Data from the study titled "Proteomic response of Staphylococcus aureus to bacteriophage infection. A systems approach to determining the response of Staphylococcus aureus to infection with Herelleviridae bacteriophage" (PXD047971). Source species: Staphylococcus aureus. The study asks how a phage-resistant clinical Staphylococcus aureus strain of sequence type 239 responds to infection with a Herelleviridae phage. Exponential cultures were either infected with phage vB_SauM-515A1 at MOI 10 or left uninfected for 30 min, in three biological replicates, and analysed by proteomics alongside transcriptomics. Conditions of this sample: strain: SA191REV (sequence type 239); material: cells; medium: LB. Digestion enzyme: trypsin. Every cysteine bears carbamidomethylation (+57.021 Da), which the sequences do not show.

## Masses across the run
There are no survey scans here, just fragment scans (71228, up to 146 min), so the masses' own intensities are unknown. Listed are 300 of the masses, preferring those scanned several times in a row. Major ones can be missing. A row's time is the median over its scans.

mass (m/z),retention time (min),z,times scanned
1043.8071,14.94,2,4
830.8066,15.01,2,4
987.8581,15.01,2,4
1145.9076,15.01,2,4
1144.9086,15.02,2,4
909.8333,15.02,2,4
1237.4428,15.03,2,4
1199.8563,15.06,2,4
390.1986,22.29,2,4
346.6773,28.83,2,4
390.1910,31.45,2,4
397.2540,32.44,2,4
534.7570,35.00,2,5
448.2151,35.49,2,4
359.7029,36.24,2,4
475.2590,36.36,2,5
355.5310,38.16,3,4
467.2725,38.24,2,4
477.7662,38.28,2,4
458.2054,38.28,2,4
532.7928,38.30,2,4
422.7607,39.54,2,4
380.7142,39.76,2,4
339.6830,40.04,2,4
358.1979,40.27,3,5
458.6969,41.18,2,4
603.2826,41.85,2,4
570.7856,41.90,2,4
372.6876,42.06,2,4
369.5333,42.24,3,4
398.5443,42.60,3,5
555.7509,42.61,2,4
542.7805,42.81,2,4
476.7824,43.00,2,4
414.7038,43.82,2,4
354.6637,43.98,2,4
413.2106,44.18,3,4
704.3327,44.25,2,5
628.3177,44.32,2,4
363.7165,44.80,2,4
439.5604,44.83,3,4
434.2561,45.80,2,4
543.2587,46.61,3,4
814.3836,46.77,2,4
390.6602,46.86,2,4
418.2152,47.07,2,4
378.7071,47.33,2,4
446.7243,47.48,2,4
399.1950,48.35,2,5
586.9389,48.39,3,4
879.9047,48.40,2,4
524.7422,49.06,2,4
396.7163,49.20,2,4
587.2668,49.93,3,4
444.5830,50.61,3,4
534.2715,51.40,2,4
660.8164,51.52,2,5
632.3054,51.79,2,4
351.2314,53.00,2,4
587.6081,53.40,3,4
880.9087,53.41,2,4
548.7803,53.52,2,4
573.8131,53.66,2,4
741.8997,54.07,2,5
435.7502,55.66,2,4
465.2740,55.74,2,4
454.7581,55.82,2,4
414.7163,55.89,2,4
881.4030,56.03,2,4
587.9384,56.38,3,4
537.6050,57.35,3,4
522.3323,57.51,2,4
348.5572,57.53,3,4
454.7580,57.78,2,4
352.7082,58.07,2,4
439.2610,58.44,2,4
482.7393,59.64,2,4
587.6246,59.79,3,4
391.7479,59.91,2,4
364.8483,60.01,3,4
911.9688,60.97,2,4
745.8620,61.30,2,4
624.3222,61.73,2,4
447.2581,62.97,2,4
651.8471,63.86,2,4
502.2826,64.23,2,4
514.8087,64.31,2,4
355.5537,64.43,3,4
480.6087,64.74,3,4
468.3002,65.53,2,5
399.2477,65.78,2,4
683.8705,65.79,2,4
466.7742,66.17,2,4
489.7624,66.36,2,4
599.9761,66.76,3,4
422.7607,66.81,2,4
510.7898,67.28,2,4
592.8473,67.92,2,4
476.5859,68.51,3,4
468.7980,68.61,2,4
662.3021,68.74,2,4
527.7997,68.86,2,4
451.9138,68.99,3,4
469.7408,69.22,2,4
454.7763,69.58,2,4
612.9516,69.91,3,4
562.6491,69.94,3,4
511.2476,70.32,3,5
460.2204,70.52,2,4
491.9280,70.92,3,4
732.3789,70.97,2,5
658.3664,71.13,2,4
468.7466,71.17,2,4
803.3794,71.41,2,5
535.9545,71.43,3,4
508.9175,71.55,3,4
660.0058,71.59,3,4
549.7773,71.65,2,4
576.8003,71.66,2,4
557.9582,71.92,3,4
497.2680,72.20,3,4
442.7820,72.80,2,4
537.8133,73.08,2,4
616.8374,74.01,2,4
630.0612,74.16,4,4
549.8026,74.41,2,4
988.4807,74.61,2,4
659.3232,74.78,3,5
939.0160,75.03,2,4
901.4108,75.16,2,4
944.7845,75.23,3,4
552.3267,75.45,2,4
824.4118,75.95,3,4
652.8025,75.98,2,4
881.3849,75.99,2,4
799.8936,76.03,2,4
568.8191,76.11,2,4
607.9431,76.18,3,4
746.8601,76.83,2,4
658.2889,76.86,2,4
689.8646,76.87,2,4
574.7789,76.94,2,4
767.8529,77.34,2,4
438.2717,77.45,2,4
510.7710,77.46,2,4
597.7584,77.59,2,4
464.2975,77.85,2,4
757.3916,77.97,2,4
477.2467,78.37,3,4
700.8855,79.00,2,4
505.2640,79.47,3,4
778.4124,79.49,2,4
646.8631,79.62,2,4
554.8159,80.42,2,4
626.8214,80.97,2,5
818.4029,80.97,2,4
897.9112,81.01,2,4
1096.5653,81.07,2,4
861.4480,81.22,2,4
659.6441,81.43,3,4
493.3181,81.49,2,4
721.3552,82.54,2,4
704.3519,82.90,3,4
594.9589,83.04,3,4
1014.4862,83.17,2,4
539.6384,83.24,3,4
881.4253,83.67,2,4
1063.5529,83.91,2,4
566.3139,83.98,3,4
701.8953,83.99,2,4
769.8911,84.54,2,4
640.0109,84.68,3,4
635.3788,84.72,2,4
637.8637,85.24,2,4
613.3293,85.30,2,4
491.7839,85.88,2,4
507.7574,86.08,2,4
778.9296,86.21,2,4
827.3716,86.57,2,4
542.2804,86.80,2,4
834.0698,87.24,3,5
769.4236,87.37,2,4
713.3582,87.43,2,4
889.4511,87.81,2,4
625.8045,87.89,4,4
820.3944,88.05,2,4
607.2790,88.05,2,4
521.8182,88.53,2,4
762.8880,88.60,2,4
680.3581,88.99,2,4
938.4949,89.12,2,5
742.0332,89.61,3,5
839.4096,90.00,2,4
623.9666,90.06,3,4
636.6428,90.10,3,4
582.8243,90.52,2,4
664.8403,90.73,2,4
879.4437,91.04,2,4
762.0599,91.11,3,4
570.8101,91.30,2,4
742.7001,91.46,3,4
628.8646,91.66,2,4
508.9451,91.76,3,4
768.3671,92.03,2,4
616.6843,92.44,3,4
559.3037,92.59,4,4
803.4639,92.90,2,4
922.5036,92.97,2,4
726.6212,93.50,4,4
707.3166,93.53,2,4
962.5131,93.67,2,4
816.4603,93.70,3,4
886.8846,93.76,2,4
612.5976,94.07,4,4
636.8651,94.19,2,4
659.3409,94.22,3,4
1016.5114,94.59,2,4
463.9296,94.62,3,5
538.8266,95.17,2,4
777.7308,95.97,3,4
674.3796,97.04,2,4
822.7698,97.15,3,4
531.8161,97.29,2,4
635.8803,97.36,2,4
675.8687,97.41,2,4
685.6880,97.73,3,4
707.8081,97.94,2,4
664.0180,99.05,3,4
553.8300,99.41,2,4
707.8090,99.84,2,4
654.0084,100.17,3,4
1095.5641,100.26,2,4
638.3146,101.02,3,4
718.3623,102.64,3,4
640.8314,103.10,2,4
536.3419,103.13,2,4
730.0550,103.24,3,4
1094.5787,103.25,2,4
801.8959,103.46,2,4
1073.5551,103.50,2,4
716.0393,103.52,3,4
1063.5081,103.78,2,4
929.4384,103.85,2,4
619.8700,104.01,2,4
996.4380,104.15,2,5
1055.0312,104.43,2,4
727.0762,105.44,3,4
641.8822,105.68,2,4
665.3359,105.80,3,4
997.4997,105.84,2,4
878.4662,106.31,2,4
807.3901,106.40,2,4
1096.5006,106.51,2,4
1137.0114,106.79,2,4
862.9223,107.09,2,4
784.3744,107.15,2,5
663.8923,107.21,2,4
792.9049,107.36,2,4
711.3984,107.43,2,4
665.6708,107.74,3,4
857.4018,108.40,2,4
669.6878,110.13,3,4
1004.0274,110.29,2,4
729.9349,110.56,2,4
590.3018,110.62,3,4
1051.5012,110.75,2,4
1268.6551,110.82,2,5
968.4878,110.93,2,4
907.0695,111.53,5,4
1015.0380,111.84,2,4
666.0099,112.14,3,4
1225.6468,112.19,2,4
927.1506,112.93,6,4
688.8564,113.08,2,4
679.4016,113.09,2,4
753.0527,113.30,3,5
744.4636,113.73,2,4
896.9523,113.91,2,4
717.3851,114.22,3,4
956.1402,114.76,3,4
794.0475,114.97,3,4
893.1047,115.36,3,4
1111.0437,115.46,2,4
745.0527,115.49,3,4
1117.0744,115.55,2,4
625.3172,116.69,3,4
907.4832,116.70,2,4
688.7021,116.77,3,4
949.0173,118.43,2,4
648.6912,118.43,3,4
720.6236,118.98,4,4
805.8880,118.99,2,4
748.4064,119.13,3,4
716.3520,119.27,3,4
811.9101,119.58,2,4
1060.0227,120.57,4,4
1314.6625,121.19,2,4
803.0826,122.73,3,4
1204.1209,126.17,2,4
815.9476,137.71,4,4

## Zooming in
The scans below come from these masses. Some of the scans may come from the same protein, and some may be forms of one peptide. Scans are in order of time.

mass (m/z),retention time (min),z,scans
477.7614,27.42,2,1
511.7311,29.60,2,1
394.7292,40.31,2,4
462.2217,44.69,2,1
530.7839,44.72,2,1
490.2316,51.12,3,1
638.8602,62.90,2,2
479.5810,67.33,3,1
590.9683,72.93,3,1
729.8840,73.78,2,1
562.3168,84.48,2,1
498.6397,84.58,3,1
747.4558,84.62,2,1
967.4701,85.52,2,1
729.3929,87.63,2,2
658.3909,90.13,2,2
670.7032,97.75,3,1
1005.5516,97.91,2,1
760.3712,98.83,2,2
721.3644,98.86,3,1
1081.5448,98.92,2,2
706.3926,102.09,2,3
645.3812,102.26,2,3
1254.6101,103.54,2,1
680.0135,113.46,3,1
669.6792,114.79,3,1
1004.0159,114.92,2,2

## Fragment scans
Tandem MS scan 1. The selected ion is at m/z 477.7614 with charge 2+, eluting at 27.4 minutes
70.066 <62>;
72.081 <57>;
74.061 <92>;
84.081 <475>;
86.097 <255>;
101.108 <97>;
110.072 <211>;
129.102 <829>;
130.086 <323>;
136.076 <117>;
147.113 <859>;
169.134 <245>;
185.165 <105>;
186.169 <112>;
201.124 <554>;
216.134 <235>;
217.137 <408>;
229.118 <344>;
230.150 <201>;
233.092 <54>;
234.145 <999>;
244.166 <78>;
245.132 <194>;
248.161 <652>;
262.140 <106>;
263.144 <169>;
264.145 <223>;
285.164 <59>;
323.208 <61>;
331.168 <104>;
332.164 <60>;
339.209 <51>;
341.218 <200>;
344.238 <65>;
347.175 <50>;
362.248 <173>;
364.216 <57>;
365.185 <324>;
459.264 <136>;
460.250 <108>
Candidate sequences:
* YNHAKPPK, probability 0.99
Fragment ions: y1 147.113; y1-H2O 129.102; immonium K-NH3 84.081; y1-NH3 130.086; immonium H 110.072; y3 341.218; immonium Y 136.076; immonium K 101.108; y2 244.166; immonium P 70.066; y3-H2O 323.208; y6(2+) 339.209; b6-H2O(2+) 347.175

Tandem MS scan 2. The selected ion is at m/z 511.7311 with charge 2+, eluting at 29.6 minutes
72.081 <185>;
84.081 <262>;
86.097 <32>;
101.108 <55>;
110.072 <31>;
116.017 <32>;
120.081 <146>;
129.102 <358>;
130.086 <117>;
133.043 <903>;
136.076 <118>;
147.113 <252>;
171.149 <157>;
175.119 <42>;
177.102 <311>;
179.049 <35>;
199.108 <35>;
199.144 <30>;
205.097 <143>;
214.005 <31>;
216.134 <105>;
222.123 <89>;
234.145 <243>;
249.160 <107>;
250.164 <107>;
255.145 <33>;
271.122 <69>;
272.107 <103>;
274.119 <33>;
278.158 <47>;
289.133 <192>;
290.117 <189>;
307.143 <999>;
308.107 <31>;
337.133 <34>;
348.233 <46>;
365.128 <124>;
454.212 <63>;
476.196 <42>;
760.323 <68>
Candidate sequences:
* VVNDDM[+15.9949]TGR, probability 0.90
Fragment ions: immonium V 72.081; a2 171.149; y7-CH4SO 760.323; y1 175.119; b2 199.144

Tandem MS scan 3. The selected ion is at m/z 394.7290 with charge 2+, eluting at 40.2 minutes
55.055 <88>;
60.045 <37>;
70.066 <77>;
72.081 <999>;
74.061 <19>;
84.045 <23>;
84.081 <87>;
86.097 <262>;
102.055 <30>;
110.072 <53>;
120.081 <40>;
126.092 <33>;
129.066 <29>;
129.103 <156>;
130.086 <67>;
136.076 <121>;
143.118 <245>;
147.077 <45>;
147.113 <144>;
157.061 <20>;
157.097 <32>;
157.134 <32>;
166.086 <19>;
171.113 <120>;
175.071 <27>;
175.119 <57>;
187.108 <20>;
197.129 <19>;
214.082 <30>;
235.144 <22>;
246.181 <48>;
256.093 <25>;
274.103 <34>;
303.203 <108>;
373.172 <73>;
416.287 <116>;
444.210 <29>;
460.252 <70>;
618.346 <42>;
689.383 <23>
Candidate sequences:
* VASDIGVK, probability 0.95
Fragment ions: immonium V 72.081; immonium L/I 86.097; a2 143.118; y1-H2O 129.103; y1 147.113; b2 171.113; y4 416.287; y3 303.203; immonium K-NH3 84.081; b4 373.172; y1-NH3 130.086; y2 246.181; y6 618.346; immonium S 60.045; int. ASD 274.103; int. GV 157.097; int. ASD-H2O 256.093; y7 689.383

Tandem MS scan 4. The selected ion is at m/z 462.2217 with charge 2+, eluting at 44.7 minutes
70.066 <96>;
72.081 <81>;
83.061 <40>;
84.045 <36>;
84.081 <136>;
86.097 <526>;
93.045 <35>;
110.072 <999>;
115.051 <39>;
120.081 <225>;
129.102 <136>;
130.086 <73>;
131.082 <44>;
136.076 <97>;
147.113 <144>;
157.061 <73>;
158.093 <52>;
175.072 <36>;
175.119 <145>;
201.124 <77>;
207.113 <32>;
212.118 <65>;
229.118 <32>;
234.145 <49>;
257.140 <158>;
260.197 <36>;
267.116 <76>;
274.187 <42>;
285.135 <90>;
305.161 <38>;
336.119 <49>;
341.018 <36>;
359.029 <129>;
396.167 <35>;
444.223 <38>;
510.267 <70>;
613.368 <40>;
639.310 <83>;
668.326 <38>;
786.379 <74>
Candidate sequences:
* HFETSFR, probability 0.99
Fragment ions: immonium H 110.072; immonium F 120.081; a2 257.140; y1 175.119; b2 285.135; y5 639.310; y6 786.379; y4 510.267; y1-NH3 158.093; y2-NH3 305.161; immonium E-H2O 84.045; b3-H2O 396.167

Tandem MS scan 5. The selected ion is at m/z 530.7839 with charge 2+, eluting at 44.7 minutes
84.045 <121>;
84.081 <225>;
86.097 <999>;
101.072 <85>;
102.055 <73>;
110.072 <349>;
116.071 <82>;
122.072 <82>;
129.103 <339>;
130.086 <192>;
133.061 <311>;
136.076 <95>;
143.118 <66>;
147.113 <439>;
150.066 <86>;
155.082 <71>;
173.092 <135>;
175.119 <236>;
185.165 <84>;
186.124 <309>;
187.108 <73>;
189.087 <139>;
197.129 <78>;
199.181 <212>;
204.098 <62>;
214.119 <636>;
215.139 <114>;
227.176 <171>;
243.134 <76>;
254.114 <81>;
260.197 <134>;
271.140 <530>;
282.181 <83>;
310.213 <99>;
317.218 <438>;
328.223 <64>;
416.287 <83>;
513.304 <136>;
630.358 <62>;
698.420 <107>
Candidate sequences:
* STIEAINNAK, probability 0.70
Fragment ions: immonium L/I 86.097; y1 147.113; y1-H2O 129.103; immonium K-NH3 84.081; y1-NH3 130.086; b2 189.087; immonium E-H2O 84.045; immonium E 102.055; y6 630.358

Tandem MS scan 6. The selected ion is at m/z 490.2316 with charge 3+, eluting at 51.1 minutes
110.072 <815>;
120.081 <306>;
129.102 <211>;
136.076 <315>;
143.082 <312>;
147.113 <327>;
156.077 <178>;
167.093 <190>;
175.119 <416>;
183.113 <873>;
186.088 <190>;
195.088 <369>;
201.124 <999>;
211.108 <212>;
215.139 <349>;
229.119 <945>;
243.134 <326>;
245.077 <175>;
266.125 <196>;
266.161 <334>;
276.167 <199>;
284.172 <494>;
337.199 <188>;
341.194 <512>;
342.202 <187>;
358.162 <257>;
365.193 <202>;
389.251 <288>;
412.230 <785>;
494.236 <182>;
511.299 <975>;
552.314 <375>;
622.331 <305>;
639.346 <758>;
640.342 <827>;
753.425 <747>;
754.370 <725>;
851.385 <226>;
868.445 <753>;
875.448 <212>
Candidate sequences:
* SMTHHPVMEMIR, probability 0.60
Fragment ions: immonium H 110.072; y1 175.119; y7 875.448

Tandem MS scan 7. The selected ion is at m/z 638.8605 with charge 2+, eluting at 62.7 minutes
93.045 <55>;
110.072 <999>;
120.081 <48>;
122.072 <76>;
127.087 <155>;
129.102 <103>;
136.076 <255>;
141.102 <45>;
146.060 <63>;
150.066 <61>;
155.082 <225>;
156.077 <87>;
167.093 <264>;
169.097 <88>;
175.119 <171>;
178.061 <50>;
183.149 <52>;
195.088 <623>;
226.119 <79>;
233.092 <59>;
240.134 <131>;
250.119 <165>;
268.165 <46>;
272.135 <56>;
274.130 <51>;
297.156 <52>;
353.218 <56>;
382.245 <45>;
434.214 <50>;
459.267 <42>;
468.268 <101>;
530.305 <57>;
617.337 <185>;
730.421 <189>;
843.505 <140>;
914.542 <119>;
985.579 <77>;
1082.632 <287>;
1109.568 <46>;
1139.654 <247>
Candidate sequences:
* HGPAALLSAGLNR, probability 0.99
Fragment ions: immonium H 110.072; b2 195.088; y11 1082.632; a2 167.093; y12 1139.654; int. GP 155.082; y7 730.421; y6 617.337; y1 175.119; int. GP-CO 127.087; y8 843.505; int. PAA 240.134; y9 914.542; int. PA 169.097; int. GPA 226.119; y10 985.579; y5 530.305; int. PAAL 353.218; y2-NH3 272.135; int. GPAA 297.156; b3-H2O 274.130; b5 434.214; int. PA-CO 141.102; y4 459.267

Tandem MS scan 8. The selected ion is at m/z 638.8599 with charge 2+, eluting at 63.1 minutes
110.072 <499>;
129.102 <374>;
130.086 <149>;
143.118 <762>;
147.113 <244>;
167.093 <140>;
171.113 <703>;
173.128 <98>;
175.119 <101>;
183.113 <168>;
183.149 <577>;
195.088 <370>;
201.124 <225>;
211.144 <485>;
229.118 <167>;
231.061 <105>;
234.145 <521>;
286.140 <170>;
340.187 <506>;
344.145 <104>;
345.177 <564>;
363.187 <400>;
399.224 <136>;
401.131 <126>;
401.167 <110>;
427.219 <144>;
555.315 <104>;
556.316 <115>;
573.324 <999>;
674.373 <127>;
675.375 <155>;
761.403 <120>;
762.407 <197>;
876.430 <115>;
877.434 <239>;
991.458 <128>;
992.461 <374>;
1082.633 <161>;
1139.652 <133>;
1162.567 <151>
Same precursor as scan 7 and at about the same time. Recurring here: that scan's b2, y1, y11 and y12.
Candidate sequences:
* HGPAALLSAGLNR, probability 0.65
Fragment ions: immonium H 110.072; b2 195.088; y11 1082.633; a2 167.093; y12 1139.652; y1 175.119

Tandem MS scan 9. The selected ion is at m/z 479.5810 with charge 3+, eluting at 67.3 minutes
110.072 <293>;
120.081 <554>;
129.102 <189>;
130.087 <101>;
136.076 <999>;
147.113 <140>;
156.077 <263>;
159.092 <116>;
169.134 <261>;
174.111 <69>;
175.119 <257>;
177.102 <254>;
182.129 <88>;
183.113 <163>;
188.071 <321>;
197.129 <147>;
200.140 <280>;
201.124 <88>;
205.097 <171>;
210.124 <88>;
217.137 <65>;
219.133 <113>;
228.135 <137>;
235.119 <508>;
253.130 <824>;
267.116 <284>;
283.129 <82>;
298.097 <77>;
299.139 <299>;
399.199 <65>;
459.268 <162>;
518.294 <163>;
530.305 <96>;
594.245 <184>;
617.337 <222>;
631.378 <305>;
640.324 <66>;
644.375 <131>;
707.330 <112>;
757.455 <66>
Relative to scan 7, this peptide measures about 160.01 Da heavier. The peaks in common include that scan's y1, y4, y5 and y6.
Candidate sequences:
* CHGPAALLSAGLNR, probability 0.90
Fragment ions: immonium H 110.072; y1 175.119; y6 617.337; b6 594.245; y4 459.268; b7 707.330; y5 530.305; b2 298.097

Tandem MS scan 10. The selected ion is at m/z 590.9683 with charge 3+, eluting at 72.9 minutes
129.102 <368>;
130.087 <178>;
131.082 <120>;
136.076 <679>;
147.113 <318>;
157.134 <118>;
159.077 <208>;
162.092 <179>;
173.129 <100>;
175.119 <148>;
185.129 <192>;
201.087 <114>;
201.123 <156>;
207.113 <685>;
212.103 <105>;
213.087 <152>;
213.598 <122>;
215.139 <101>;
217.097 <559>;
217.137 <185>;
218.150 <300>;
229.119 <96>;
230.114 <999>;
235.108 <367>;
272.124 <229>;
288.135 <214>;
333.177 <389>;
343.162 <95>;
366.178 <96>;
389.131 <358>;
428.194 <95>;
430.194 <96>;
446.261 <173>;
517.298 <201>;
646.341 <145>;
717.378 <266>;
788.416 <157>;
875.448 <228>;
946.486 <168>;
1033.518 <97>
Candidate sequences:
* YAVTPEHLEHFIADK as its M+1 isotope, probability 0.75
Fragment ions: a2 207.113; immonium Y 136.076; b2-H2O 217.097; y3 333.177; y1-H2O 129.102; b2 235.108; y1 147.113; y1-NH3 130.087; y4 446.261

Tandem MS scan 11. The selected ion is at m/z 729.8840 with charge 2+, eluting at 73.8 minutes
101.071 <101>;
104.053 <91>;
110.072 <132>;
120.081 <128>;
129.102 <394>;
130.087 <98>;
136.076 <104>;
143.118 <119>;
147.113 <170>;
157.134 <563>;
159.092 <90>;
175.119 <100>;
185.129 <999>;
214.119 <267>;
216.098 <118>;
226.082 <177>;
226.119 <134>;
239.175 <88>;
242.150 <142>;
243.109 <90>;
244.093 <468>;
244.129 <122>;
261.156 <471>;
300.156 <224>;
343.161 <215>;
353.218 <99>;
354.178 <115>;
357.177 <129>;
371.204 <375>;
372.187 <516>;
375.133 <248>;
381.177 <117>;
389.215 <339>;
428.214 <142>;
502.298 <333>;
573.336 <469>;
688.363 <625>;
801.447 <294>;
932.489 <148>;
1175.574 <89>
Candidate sequences:
* LAVNEMLN[+0.9840]AIQNK, probability 0.99
Fragment ions: b2 185.129; y6 688.363; a2 157.134; y3-NH3 372.187; y2 261.156; y5 573.336; int. NE 244.093; y1-H2O 129.102; y3-H2O 371.204; y3 389.215; y4 502.298; y7 801.447; int. VN 214.119; int. NEM 375.133; int. LN[+0.9840]A 300.156; int. VNE 343.161; int. NE-H2O 226.082; y1 147.113; y8 932.489; int. N[+0.9840]AIQ 428.214; int. IQ 242.150; y2-NH3 244.129; int. NE-CO 216.098; immonium Q 101.071; y1-NH3 130.087; immonium M 104.053; int. QN 243.109; y10 1175.574

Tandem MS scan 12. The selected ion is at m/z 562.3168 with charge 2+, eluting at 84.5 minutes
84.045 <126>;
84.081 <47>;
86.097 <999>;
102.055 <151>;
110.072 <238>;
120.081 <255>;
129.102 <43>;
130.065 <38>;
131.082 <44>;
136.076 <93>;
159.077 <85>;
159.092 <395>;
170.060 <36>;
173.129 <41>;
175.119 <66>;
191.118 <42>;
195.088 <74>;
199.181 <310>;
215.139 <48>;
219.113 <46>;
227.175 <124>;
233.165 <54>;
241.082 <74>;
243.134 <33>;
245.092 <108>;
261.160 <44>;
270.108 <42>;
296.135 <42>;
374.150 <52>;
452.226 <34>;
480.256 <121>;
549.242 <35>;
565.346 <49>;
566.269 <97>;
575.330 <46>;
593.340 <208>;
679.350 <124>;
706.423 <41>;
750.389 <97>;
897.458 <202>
Candidate sequences:
* LIFAINYGGR, probability 0.99
Fragment ions: immonium L/I 86.097; a2 199.181; immonium F 120.081; y8 897.458; b2 227.175; y6 679.350; y7 750.389; y5 566.269; immonium Y 136.076; y1 175.119; int. IF-CO 233.165; int. FA 219.113; int. IF 261.160; int. FA-CO 191.118; y5-NH3 549.242; y4 452.226

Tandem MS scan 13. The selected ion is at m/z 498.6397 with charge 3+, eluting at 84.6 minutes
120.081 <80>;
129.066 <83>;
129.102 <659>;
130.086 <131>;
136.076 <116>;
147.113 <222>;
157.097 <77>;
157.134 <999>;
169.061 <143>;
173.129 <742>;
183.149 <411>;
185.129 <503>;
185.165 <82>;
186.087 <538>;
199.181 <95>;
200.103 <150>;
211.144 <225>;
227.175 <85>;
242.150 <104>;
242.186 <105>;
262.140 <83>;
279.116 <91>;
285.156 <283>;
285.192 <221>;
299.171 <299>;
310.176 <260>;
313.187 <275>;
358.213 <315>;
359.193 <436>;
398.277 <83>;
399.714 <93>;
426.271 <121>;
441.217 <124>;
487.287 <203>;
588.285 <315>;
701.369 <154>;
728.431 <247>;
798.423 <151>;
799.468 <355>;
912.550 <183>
Candidate sequences:
* ALVGQLLAGAIKPDK, probability 0.99
Fragment ions: a2 157.134; y1-H2O 129.102; b2 185.129; y3 359.193; y8 799.468; int. GQL 299.171; int. VGQ 285.156; int. LAGA 313.187; y7 728.431; y1 147.113; y4 487.287; y9 912.550; int. AGA 200.103; y1-NH3 130.086; int. QLLA 426.271; int. LAG 242.150; y2 262.140

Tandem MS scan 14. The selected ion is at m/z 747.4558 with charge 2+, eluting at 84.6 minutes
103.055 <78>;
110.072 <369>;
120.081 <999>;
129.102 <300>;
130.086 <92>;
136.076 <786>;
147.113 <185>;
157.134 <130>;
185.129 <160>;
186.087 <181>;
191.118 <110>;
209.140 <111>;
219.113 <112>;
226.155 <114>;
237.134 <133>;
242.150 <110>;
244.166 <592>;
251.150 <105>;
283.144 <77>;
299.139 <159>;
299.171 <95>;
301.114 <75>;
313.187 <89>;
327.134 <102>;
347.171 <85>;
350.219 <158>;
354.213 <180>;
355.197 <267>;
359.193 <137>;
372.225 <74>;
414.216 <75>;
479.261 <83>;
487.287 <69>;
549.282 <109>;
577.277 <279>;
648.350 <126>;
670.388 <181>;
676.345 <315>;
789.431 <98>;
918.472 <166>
Same neutral mass as scan 13, at another charge and at about the same time. The peaks in common include that scan's b2, y1, y3 and y4.
Candidate sequences:
* ALVGQLLAGAIKPDK, probability 0.85
Fragment ions: y1-H2O 129.102; y1 147.113; b2 185.129; y3 359.193; a2 157.134; y1-NH3 130.086; y4 487.287

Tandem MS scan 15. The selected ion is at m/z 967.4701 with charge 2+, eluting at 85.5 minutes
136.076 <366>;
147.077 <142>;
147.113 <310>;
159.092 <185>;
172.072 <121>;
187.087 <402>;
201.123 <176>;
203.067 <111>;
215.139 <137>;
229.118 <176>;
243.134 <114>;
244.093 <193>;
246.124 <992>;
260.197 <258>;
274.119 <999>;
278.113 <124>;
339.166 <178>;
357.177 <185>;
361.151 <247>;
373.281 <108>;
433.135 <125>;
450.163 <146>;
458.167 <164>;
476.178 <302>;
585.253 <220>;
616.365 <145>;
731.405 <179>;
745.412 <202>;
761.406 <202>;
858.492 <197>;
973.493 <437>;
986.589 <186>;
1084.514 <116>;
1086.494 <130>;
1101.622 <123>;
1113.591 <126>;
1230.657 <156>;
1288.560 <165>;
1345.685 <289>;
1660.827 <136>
Candidate sequences:
* SWSDIDEDKLEQDLIK, probability 0.99
Fragment ions: b2 274.119; a2 246.124; y1 147.113; b4 476.178; y11 1345.685; y2 260.197; b3 361.151; y6 745.412; y7 858.492; int. QD 244.093; y8 986.589; int. QDL 357.177; immonium W 159.092; int. DI 229.118; int. DI-CO 201.123; b4-H2O 458.167; y10 1230.657; y5 616.365; int. LE-CO 215.139; y14 1660.827; y9 1101.622; int. LE 243.134; int. SD 203.067; y3 373.281

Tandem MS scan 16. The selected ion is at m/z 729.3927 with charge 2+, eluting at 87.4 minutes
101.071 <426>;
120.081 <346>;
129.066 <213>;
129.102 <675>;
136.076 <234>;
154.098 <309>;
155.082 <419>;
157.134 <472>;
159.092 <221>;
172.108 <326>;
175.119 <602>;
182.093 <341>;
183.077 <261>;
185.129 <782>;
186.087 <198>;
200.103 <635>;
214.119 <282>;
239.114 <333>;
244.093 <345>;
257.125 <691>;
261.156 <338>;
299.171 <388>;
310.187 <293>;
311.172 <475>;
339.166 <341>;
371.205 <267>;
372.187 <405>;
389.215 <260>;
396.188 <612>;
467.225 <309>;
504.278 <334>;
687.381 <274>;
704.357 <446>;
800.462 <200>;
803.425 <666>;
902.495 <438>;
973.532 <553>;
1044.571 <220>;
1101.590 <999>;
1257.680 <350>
Against scan 11, the neutral mass is about 0.98 Da lighter. Shared peaks include that scan's b2, y2 and y3. Shifted by that mass: scan 11's y6 to 687.381, y7 to 800.462.
Candidate sequences:
* LAVNEMLNAIQNK, probability 0.90
Fragment ions: b2 185.129; y1-H2O 129.102; a2 157.134; immonium Q 101.071; y3-NH3 372.187; y2 261.156; y6 687.381; y3-H2O 371.205; y3 389.215; y7 800.462
Probably co-isolated: QAGVGAAVVAELSER (2+, m/z 728.89): y1 175.119; b2 200.103; b3 257.125; y4 504.278; y6 704.357; y7 803.425; y8 902.495; y9 973.532; y10 1044.571; y11 1101.590; y13 1257.680

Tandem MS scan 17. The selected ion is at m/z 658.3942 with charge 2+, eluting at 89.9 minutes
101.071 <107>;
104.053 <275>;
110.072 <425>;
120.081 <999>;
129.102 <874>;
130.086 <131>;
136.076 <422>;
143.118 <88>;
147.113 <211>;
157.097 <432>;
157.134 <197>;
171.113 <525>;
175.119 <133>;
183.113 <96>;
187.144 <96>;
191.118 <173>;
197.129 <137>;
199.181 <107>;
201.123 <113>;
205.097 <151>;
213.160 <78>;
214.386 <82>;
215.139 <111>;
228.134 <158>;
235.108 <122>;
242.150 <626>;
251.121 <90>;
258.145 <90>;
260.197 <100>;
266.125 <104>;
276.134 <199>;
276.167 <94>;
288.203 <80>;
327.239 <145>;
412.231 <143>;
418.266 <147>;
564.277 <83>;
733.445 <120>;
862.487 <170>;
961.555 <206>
Candidate sequences:
* IGAIVETTLSALK, probability 0.99
Fragment ions: y1-H2O 129.102; b3 242.150; b2 171.113; y1 147.113; y9 961.555; y8 862.487; y4 418.266; y1-NH3 130.086; y7 733.445; y2 260.197; a2 143.118

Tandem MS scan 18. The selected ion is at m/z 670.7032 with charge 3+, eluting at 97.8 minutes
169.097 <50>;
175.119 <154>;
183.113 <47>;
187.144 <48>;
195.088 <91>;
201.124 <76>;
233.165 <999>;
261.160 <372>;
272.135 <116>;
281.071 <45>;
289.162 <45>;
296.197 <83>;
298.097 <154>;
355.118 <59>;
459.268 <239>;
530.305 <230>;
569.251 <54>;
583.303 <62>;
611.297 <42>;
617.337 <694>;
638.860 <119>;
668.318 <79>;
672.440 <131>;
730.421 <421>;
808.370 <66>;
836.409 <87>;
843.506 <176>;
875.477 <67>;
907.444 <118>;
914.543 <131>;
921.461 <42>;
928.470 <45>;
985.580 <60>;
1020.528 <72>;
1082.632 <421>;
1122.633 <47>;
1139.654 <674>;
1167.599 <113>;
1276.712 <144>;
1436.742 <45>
Against scan 9, this peptide measures about 573.37 Da heavier. Recurring here: that scan's y1, y4, y5 and y6. Moved by the same mass: that scan's b6 to 1167.599 (b11 here).
Candidate sequences:
* FIVTLCHGPAALLSAGLNR, probability 0.99
Fragment ions: a2 233.165; y6 617.337; y12 1139.654; y7 730.421; y11 1082.632; b2 261.160; y4 459.268; y5 530.305; y8 843.506; y1 175.119; int. CH 298.097; y13 1276.712; y9 914.543; y13(2+) 638.860; y2-NH3 272.135; b11 1167.599; int. HG 195.088; int. VT 201.124; y17(2+) 875.477; y10 985.580; int. CHG 355.118; int. PA 169.097; int. VT-H2O 183.113; y12-NH3 1122.633; y14 1436.742; y2 289.162; b8 928.470

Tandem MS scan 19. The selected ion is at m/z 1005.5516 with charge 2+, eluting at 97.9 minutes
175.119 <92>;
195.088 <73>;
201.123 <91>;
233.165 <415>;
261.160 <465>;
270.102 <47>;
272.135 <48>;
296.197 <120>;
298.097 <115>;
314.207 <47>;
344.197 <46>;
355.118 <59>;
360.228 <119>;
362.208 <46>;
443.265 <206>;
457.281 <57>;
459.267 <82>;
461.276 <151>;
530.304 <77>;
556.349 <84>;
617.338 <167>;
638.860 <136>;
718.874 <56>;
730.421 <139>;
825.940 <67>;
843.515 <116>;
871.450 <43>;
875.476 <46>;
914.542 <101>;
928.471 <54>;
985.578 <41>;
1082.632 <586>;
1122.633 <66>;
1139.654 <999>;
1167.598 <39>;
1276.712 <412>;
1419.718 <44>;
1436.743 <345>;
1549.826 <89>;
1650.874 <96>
The same neutral mass as scan 18, at another charge and at about the same time. The peaks in common include scan 18's y9, y10, y11, y12, y13, y13(2+), y14 and y17(2+).
Candidate sequences:
* FIVTLCHGPAALLSAGLNR, probability 0.99
Fragment ions: y12 1139.654; y11 1082.632; b2 261.160; a2 233.165; y13 1276.712; y14 1436.743; b4-H2O 443.265; y6 617.338; b4 461.276; y7 730.421; y13(2+) 638.860; int. IVT-H2O 296.197; b3 360.228; int. CH 298.097; y9 914.542; y16 1650.874; y1 175.119; int. VT 201.123; y15 1549.826; b5-H2O 556.349; y4 459.267; y5 530.304; int. HG 195.088; y16(2+) 825.940; y12-NH3 1122.633; int. CHG 355.118; y14(2+) 718.874; b8 928.471; y2-NH3 272.135; int. CH-CO 270.102; int. IVT 314.207; y17(2+) 875.476; y14-NH3 1419.718; b7 871.450; y10 985.578; b11 1167.598

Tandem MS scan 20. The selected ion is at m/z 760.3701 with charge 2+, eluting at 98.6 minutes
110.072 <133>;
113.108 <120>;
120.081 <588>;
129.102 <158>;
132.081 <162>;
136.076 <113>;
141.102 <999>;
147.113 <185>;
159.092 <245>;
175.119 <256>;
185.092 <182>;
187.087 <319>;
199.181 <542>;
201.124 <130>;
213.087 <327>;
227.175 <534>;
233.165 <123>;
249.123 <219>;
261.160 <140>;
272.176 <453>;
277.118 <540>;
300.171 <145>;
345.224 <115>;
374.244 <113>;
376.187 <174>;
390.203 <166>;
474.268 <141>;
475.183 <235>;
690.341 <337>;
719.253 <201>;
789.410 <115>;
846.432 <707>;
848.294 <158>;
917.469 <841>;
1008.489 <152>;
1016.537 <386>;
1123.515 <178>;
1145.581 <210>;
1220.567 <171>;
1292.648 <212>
Candidate sequences:
* LWPDFDEDELIK, probability 0.90
Fragment ions: immonium F 120.081; a2 272.176; immonium W 159.092; y1 147.113; y9 1123.515; y10 1220.567; y1-H2O 129.102; y8 1008.489; b2 300.171
Probably co-isolated: ILFEVAGVSEEVAR (2+, m/z 759.91): y1 175.119; b2 227.175; y3 345.224; b3 374.244; y4 474.268; y6 690.341; y7 789.410; y8 846.432; y9 917.469; y10 1016.537; y11 1145.581; y12 1292.648

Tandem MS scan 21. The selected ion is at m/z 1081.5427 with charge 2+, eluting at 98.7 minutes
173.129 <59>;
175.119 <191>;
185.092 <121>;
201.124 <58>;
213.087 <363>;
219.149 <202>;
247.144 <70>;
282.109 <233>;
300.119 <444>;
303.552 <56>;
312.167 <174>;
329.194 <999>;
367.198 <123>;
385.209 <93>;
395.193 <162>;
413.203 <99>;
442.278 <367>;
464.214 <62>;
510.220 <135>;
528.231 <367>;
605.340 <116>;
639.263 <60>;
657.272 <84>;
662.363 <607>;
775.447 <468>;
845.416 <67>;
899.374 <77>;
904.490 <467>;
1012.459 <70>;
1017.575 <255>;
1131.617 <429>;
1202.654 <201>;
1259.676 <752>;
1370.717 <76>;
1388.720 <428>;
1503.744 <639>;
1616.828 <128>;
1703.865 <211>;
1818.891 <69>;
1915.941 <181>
Candidate sequences:
* VFPDSLDEGANIEIGYLPGR, probability 0.99
Fragment ions: y3 329.194; y12 1259.676; y14 1503.744; y6 662.363; y7 775.447; y8 904.490; int. PDS 300.119; y10 1131.617; y13 1388.720; y4 442.278; int. PDSLD 528.231; int. PD 213.087; y9 1017.575; int. PDS-H2O 282.109; y16 1703.865; a2 219.149; y11 1202.654; y1 175.119; y18 1915.941; y3-NH3 312.167; y15 1616.828; int. PD-CO 185.092; y5 605.340; int. PDSL 413.203; int. PDSLDE 657.272; y13-H2O 1370.717; b2 247.144; y17 1818.891; int. SL-CO 173.129; int. SL 201.124

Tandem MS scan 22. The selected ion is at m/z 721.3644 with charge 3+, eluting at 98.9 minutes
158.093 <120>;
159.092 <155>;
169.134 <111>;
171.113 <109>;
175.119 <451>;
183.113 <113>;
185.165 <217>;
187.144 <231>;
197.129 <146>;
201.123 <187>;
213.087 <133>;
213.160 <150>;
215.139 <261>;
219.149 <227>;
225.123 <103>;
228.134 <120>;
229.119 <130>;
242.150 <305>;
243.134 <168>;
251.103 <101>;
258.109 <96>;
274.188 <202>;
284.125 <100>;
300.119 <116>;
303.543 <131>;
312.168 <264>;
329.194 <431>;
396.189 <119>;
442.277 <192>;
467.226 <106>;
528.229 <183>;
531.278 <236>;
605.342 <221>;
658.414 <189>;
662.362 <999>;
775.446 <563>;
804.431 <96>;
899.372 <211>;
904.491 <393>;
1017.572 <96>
Same neutral mass as scan 21, at another charge and at about the same time. Recurring here: that scan's y1, y3, y4, y5, y6, y7, y8 and y9.
Candidate sequences:
* VFPDSLDEGANIEIGYLPGR, probability 0.90
Fragment ions: y6 662.362; y7 775.446; y1 175.119; y3 329.194; y8 904.491; y3-NH3 312.168; int. IE-CO 215.139; a2 219.149; y5 605.342; y4 442.277; int. SL 201.123; int. PDSLD 528.229; int. IE 243.134; int. PD 213.087; int. LD 229.119; int. NI 228.134; y1-NH3 158.093; int. PDS 300.119; int. SL-H2O 183.113; int. IG 171.113; int. IE-H2O 225.123; y9 1017.572; int. EGA 258.109

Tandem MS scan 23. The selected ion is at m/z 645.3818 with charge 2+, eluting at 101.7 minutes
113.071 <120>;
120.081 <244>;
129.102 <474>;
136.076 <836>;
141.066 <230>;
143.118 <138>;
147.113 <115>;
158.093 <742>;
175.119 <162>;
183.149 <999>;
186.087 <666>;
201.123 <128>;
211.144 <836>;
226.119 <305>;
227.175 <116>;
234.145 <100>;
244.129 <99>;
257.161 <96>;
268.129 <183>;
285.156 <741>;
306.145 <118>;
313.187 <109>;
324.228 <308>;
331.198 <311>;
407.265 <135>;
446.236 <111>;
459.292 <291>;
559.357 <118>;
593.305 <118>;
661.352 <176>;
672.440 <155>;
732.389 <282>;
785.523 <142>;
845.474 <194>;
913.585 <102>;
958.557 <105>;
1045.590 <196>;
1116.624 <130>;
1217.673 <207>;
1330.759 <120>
Candidate sequences:
* AAYAQLLLSIAR, probability 0.99
Fragment ions: immonium Y 136.076; y1-NH3 158.093; y1 175.119; y6 672.440; y7 785.523; y5 559.357; b3 306.145; int. AQL 313.187; y8 913.585

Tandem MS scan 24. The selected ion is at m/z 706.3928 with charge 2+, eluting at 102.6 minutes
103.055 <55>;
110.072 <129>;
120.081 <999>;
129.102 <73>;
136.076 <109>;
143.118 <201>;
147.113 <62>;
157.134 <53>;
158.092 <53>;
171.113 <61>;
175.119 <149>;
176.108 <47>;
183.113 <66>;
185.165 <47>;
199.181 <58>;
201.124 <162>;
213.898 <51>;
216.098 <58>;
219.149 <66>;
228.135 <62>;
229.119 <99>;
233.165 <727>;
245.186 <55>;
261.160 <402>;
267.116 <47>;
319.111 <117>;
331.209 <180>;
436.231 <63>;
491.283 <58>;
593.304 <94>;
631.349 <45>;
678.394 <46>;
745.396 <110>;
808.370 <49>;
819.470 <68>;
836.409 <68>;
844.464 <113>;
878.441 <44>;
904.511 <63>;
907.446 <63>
Candidate sequences:
* FIVTLCHGPAALL, probability 0.40
Fragment ions: immonium F 120.081; a2 233.165; b2 261.160; int. VT 201.124; immonium H 110.072; int. VT-H2O 183.113; b7(2+) 436.231; y2 245.186; y7 678.394

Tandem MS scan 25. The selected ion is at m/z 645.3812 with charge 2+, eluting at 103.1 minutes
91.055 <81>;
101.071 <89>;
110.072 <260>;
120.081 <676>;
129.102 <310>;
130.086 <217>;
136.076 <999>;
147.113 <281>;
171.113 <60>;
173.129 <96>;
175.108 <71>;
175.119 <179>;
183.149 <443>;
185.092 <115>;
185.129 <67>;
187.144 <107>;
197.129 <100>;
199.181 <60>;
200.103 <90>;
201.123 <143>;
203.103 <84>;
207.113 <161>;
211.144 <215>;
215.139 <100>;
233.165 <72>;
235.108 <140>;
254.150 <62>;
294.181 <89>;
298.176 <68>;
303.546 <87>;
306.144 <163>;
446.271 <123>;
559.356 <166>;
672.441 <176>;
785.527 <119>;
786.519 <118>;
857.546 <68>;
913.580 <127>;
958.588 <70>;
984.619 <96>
Same precursor as scan 23. Shared peaks include that scan's b3, y1, y5, y6, y7 and y8.
Candidate sequences:
* AAYAQLLLSIAR, probability 0.99
Fragment ions: immonium Y 136.076; y1 175.119; y6 672.441; y5 559.356; b3 306.144; y8 913.580; y4 446.271; y7 785.527; y9 984.619; immonium Q 101.071

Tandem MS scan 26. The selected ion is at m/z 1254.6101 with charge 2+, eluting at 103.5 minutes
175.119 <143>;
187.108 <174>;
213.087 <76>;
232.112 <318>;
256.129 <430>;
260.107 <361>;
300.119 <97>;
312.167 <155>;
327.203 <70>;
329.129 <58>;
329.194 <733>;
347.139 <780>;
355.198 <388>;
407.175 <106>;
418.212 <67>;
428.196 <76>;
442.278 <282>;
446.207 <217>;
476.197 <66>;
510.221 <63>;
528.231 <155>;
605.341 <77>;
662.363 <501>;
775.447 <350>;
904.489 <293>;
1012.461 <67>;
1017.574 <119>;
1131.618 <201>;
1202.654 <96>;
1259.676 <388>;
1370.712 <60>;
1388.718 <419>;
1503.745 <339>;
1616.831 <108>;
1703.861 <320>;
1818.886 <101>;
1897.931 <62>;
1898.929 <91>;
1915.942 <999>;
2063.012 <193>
Relative to scan 22, this peptide measures about 346.13 Da heavier. Shared peaks include that scan's y1, y3, y4, y5, y6, y7, y8 and y9.
Candidate sequences:
* SVCVFPDSLDEGANIEIGYLPGR, probability 0.99
Fragment ions: y18 1915.942; b3 347.139; y3 329.194; y6 662.363; y13 1388.718; y12 1259.676; int. VC 260.107; y7 775.447; y14 1503.745; y16 1703.861; int. VC-CO 232.112; y8 904.489; y4 442.278; b4 446.207; y10 1131.618; y19 2063.012; b2 187.108; int. PDSLD 528.231; y3-NH3 312.167; y1 175.119; y9 1017.574; y15 1616.831; int. CVF 407.175; y17 1818.886; int. PDS 300.119; y11 1202.654; y18-NH3 1898.929; y5 605.341; int. PD 213.087; b4-H2O 428.196; a4 418.212; y18-H2O 1897.931; y13-H2O 1370.712; b3-H2O 329.129

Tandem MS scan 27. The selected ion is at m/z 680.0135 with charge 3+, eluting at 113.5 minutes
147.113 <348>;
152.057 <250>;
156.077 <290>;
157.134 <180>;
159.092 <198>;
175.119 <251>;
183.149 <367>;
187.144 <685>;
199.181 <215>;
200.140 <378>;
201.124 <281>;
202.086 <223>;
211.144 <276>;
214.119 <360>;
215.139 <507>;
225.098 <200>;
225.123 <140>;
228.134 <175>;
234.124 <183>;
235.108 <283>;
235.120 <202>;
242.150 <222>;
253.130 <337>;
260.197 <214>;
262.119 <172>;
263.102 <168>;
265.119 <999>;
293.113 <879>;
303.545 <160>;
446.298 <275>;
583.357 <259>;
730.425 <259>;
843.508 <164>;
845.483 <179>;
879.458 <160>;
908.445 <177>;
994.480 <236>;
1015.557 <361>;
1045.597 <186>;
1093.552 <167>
Candidate sequences:
* YELQNFDLGDIFHSVLK, probability 0.99
Fragment ions: a2 265.119; b2 293.113; y4-NH3(2+) 215.139; y9 1015.557; y1 147.113; y4 446.298; y5 583.357; y6 730.425; y2 260.197; y7 843.508

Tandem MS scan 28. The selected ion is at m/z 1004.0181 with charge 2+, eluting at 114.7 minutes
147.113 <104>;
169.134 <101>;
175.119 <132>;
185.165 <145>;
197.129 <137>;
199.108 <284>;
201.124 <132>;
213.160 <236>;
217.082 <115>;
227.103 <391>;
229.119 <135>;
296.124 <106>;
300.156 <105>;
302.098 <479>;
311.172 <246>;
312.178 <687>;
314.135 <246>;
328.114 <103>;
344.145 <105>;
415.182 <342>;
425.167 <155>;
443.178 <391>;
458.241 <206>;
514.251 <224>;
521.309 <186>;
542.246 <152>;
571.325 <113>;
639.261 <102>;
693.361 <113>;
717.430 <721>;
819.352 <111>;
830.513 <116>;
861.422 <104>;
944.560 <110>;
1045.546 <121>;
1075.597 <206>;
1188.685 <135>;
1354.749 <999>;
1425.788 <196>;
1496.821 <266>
Candidate sequences:
* PESEVNYIMNLPVNFLK, probability 0.99
Fragment ions: y6 717.430; b2 227.103; b4 443.178; a4 415.182; a2 199.108; int. PVN 311.172; b3 314.135; a5 514.251; int. PVNF 458.241; y9 1075.597; y4 521.309; b4-H2O 425.167; b5 542.246; y10 1188.685; y7 830.513; int. PVNFL 571.325; b7 819.352; y8 944.560; b3-H2O 296.124; y1 147.113; b6-NH3 639.261

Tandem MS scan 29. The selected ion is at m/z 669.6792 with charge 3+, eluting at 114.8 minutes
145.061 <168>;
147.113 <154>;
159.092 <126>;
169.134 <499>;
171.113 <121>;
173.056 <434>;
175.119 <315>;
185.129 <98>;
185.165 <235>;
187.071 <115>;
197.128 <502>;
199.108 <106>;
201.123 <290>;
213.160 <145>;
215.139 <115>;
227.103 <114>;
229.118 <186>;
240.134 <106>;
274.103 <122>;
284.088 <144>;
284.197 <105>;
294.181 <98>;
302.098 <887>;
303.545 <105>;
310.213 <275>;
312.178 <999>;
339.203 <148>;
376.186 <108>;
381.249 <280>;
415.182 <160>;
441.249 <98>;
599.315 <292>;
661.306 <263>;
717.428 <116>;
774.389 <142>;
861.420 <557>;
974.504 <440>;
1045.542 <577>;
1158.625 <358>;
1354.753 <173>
Candidate sequences: unknown

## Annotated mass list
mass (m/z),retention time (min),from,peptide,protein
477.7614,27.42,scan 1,YNHAKPPK,Teichoic acid export ATP-binding protein TagH (A0AAN1ZRP9)
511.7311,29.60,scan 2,VVNDDM[+15.9949]TGR,hchA
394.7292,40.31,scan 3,VASDIGVK,a variant or close relative of uppS
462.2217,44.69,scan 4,HFETSFR,addB
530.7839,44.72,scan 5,STIEAINNAK (uncertain),"uppS, if the peptide is right"
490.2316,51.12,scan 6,SMTHHPVMEMIR (uncertain),"addB, if the peptide is right"
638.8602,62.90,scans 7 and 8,HGPAALLSAGLNR,hchA
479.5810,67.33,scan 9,CHGPAALLSAGLNR,hchA
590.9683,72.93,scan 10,YAVTPEHLEHFIADK as its M+1 isotope (uncertain),"addB, if the peptide is right"
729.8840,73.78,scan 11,LAVNEMLN[+0.9840]AIQNK,hchA
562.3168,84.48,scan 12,LIFAINYGGR,uppS
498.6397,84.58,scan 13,ALVGQLLAGAIKPDK,Teichoic acid export ATP-binding protein TagH (A0AAN1ZRP9)
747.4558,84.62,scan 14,ALVGQLLAGAIKPDK,Teichoic acid export ATP-binding protein TagH (A0AAN1ZRP9)
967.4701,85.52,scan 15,SWSDIDEDKLEQDLIK,addB
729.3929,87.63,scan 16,LAVNEMLNAIQNK,hchA
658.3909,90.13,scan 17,IGAIVETTLSALK,addB
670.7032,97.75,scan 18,FIVTLCHGPAALLSAGLNR,hchA
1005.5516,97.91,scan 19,FIVTLCHGPAALLSAGLNR,hchA
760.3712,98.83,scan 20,LWPDFDEDELIK,uppS
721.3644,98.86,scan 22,VFPDSLDEGANIEIGYLPGR,hchA
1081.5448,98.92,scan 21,VFPDSLDEGANIEIGYLPGR,hchA
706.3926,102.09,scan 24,FIVTLCHGPAALL (only a guess),"hchA, if the peptide is right"
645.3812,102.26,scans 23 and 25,AAYAQLLLSIAR,Teichoic acid export ATP-binding protein TagH (A0AAN1ZRP9)
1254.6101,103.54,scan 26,SVCVFPDSLDEGANIEIGYLPGR,hchA
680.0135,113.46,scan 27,YELQNFDLGDIFHSVLK,addB
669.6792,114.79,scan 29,not assigned,-
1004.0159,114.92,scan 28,PESEVNYIMNLPVNFLK,uppS

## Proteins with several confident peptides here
- Scans 1, 13, 14, 23 and 25: 3 peptides of Teichoic acid export ATP-binding protein TagH (tagH_2, A0AAN1ZRP9). These scans cover residues 61-75, 142-153 and 272-279 of its 505 residues.
- Scans 2, 7, 9, 11, 16, 18, 19, 21, 22 and 26: 7 peptides of Protein/nucleic acid deglycase HchA (hchA, P64312). These scans cover residues 185-203, 212-234, 250-258 and 280-292 of its 292 residues. Scans 8 and 24 may belong here too.
- Scans 3, 12, 20 and 28: 4 peptides of Isoprenyl transferase (uppS, P60476) or of its close relatives. Scan 5 may belong here too.
- Scans 4, 15, 17 and 27: 4 peptides of ATP-dependent helicase/deoxyribonuclease subunit B (addB, Q99VC4). These scans cover residues 802-818, 869-881, 893-899 and 1007-1022 of its 1157 residues. Scans 6 and 10 may belong here too.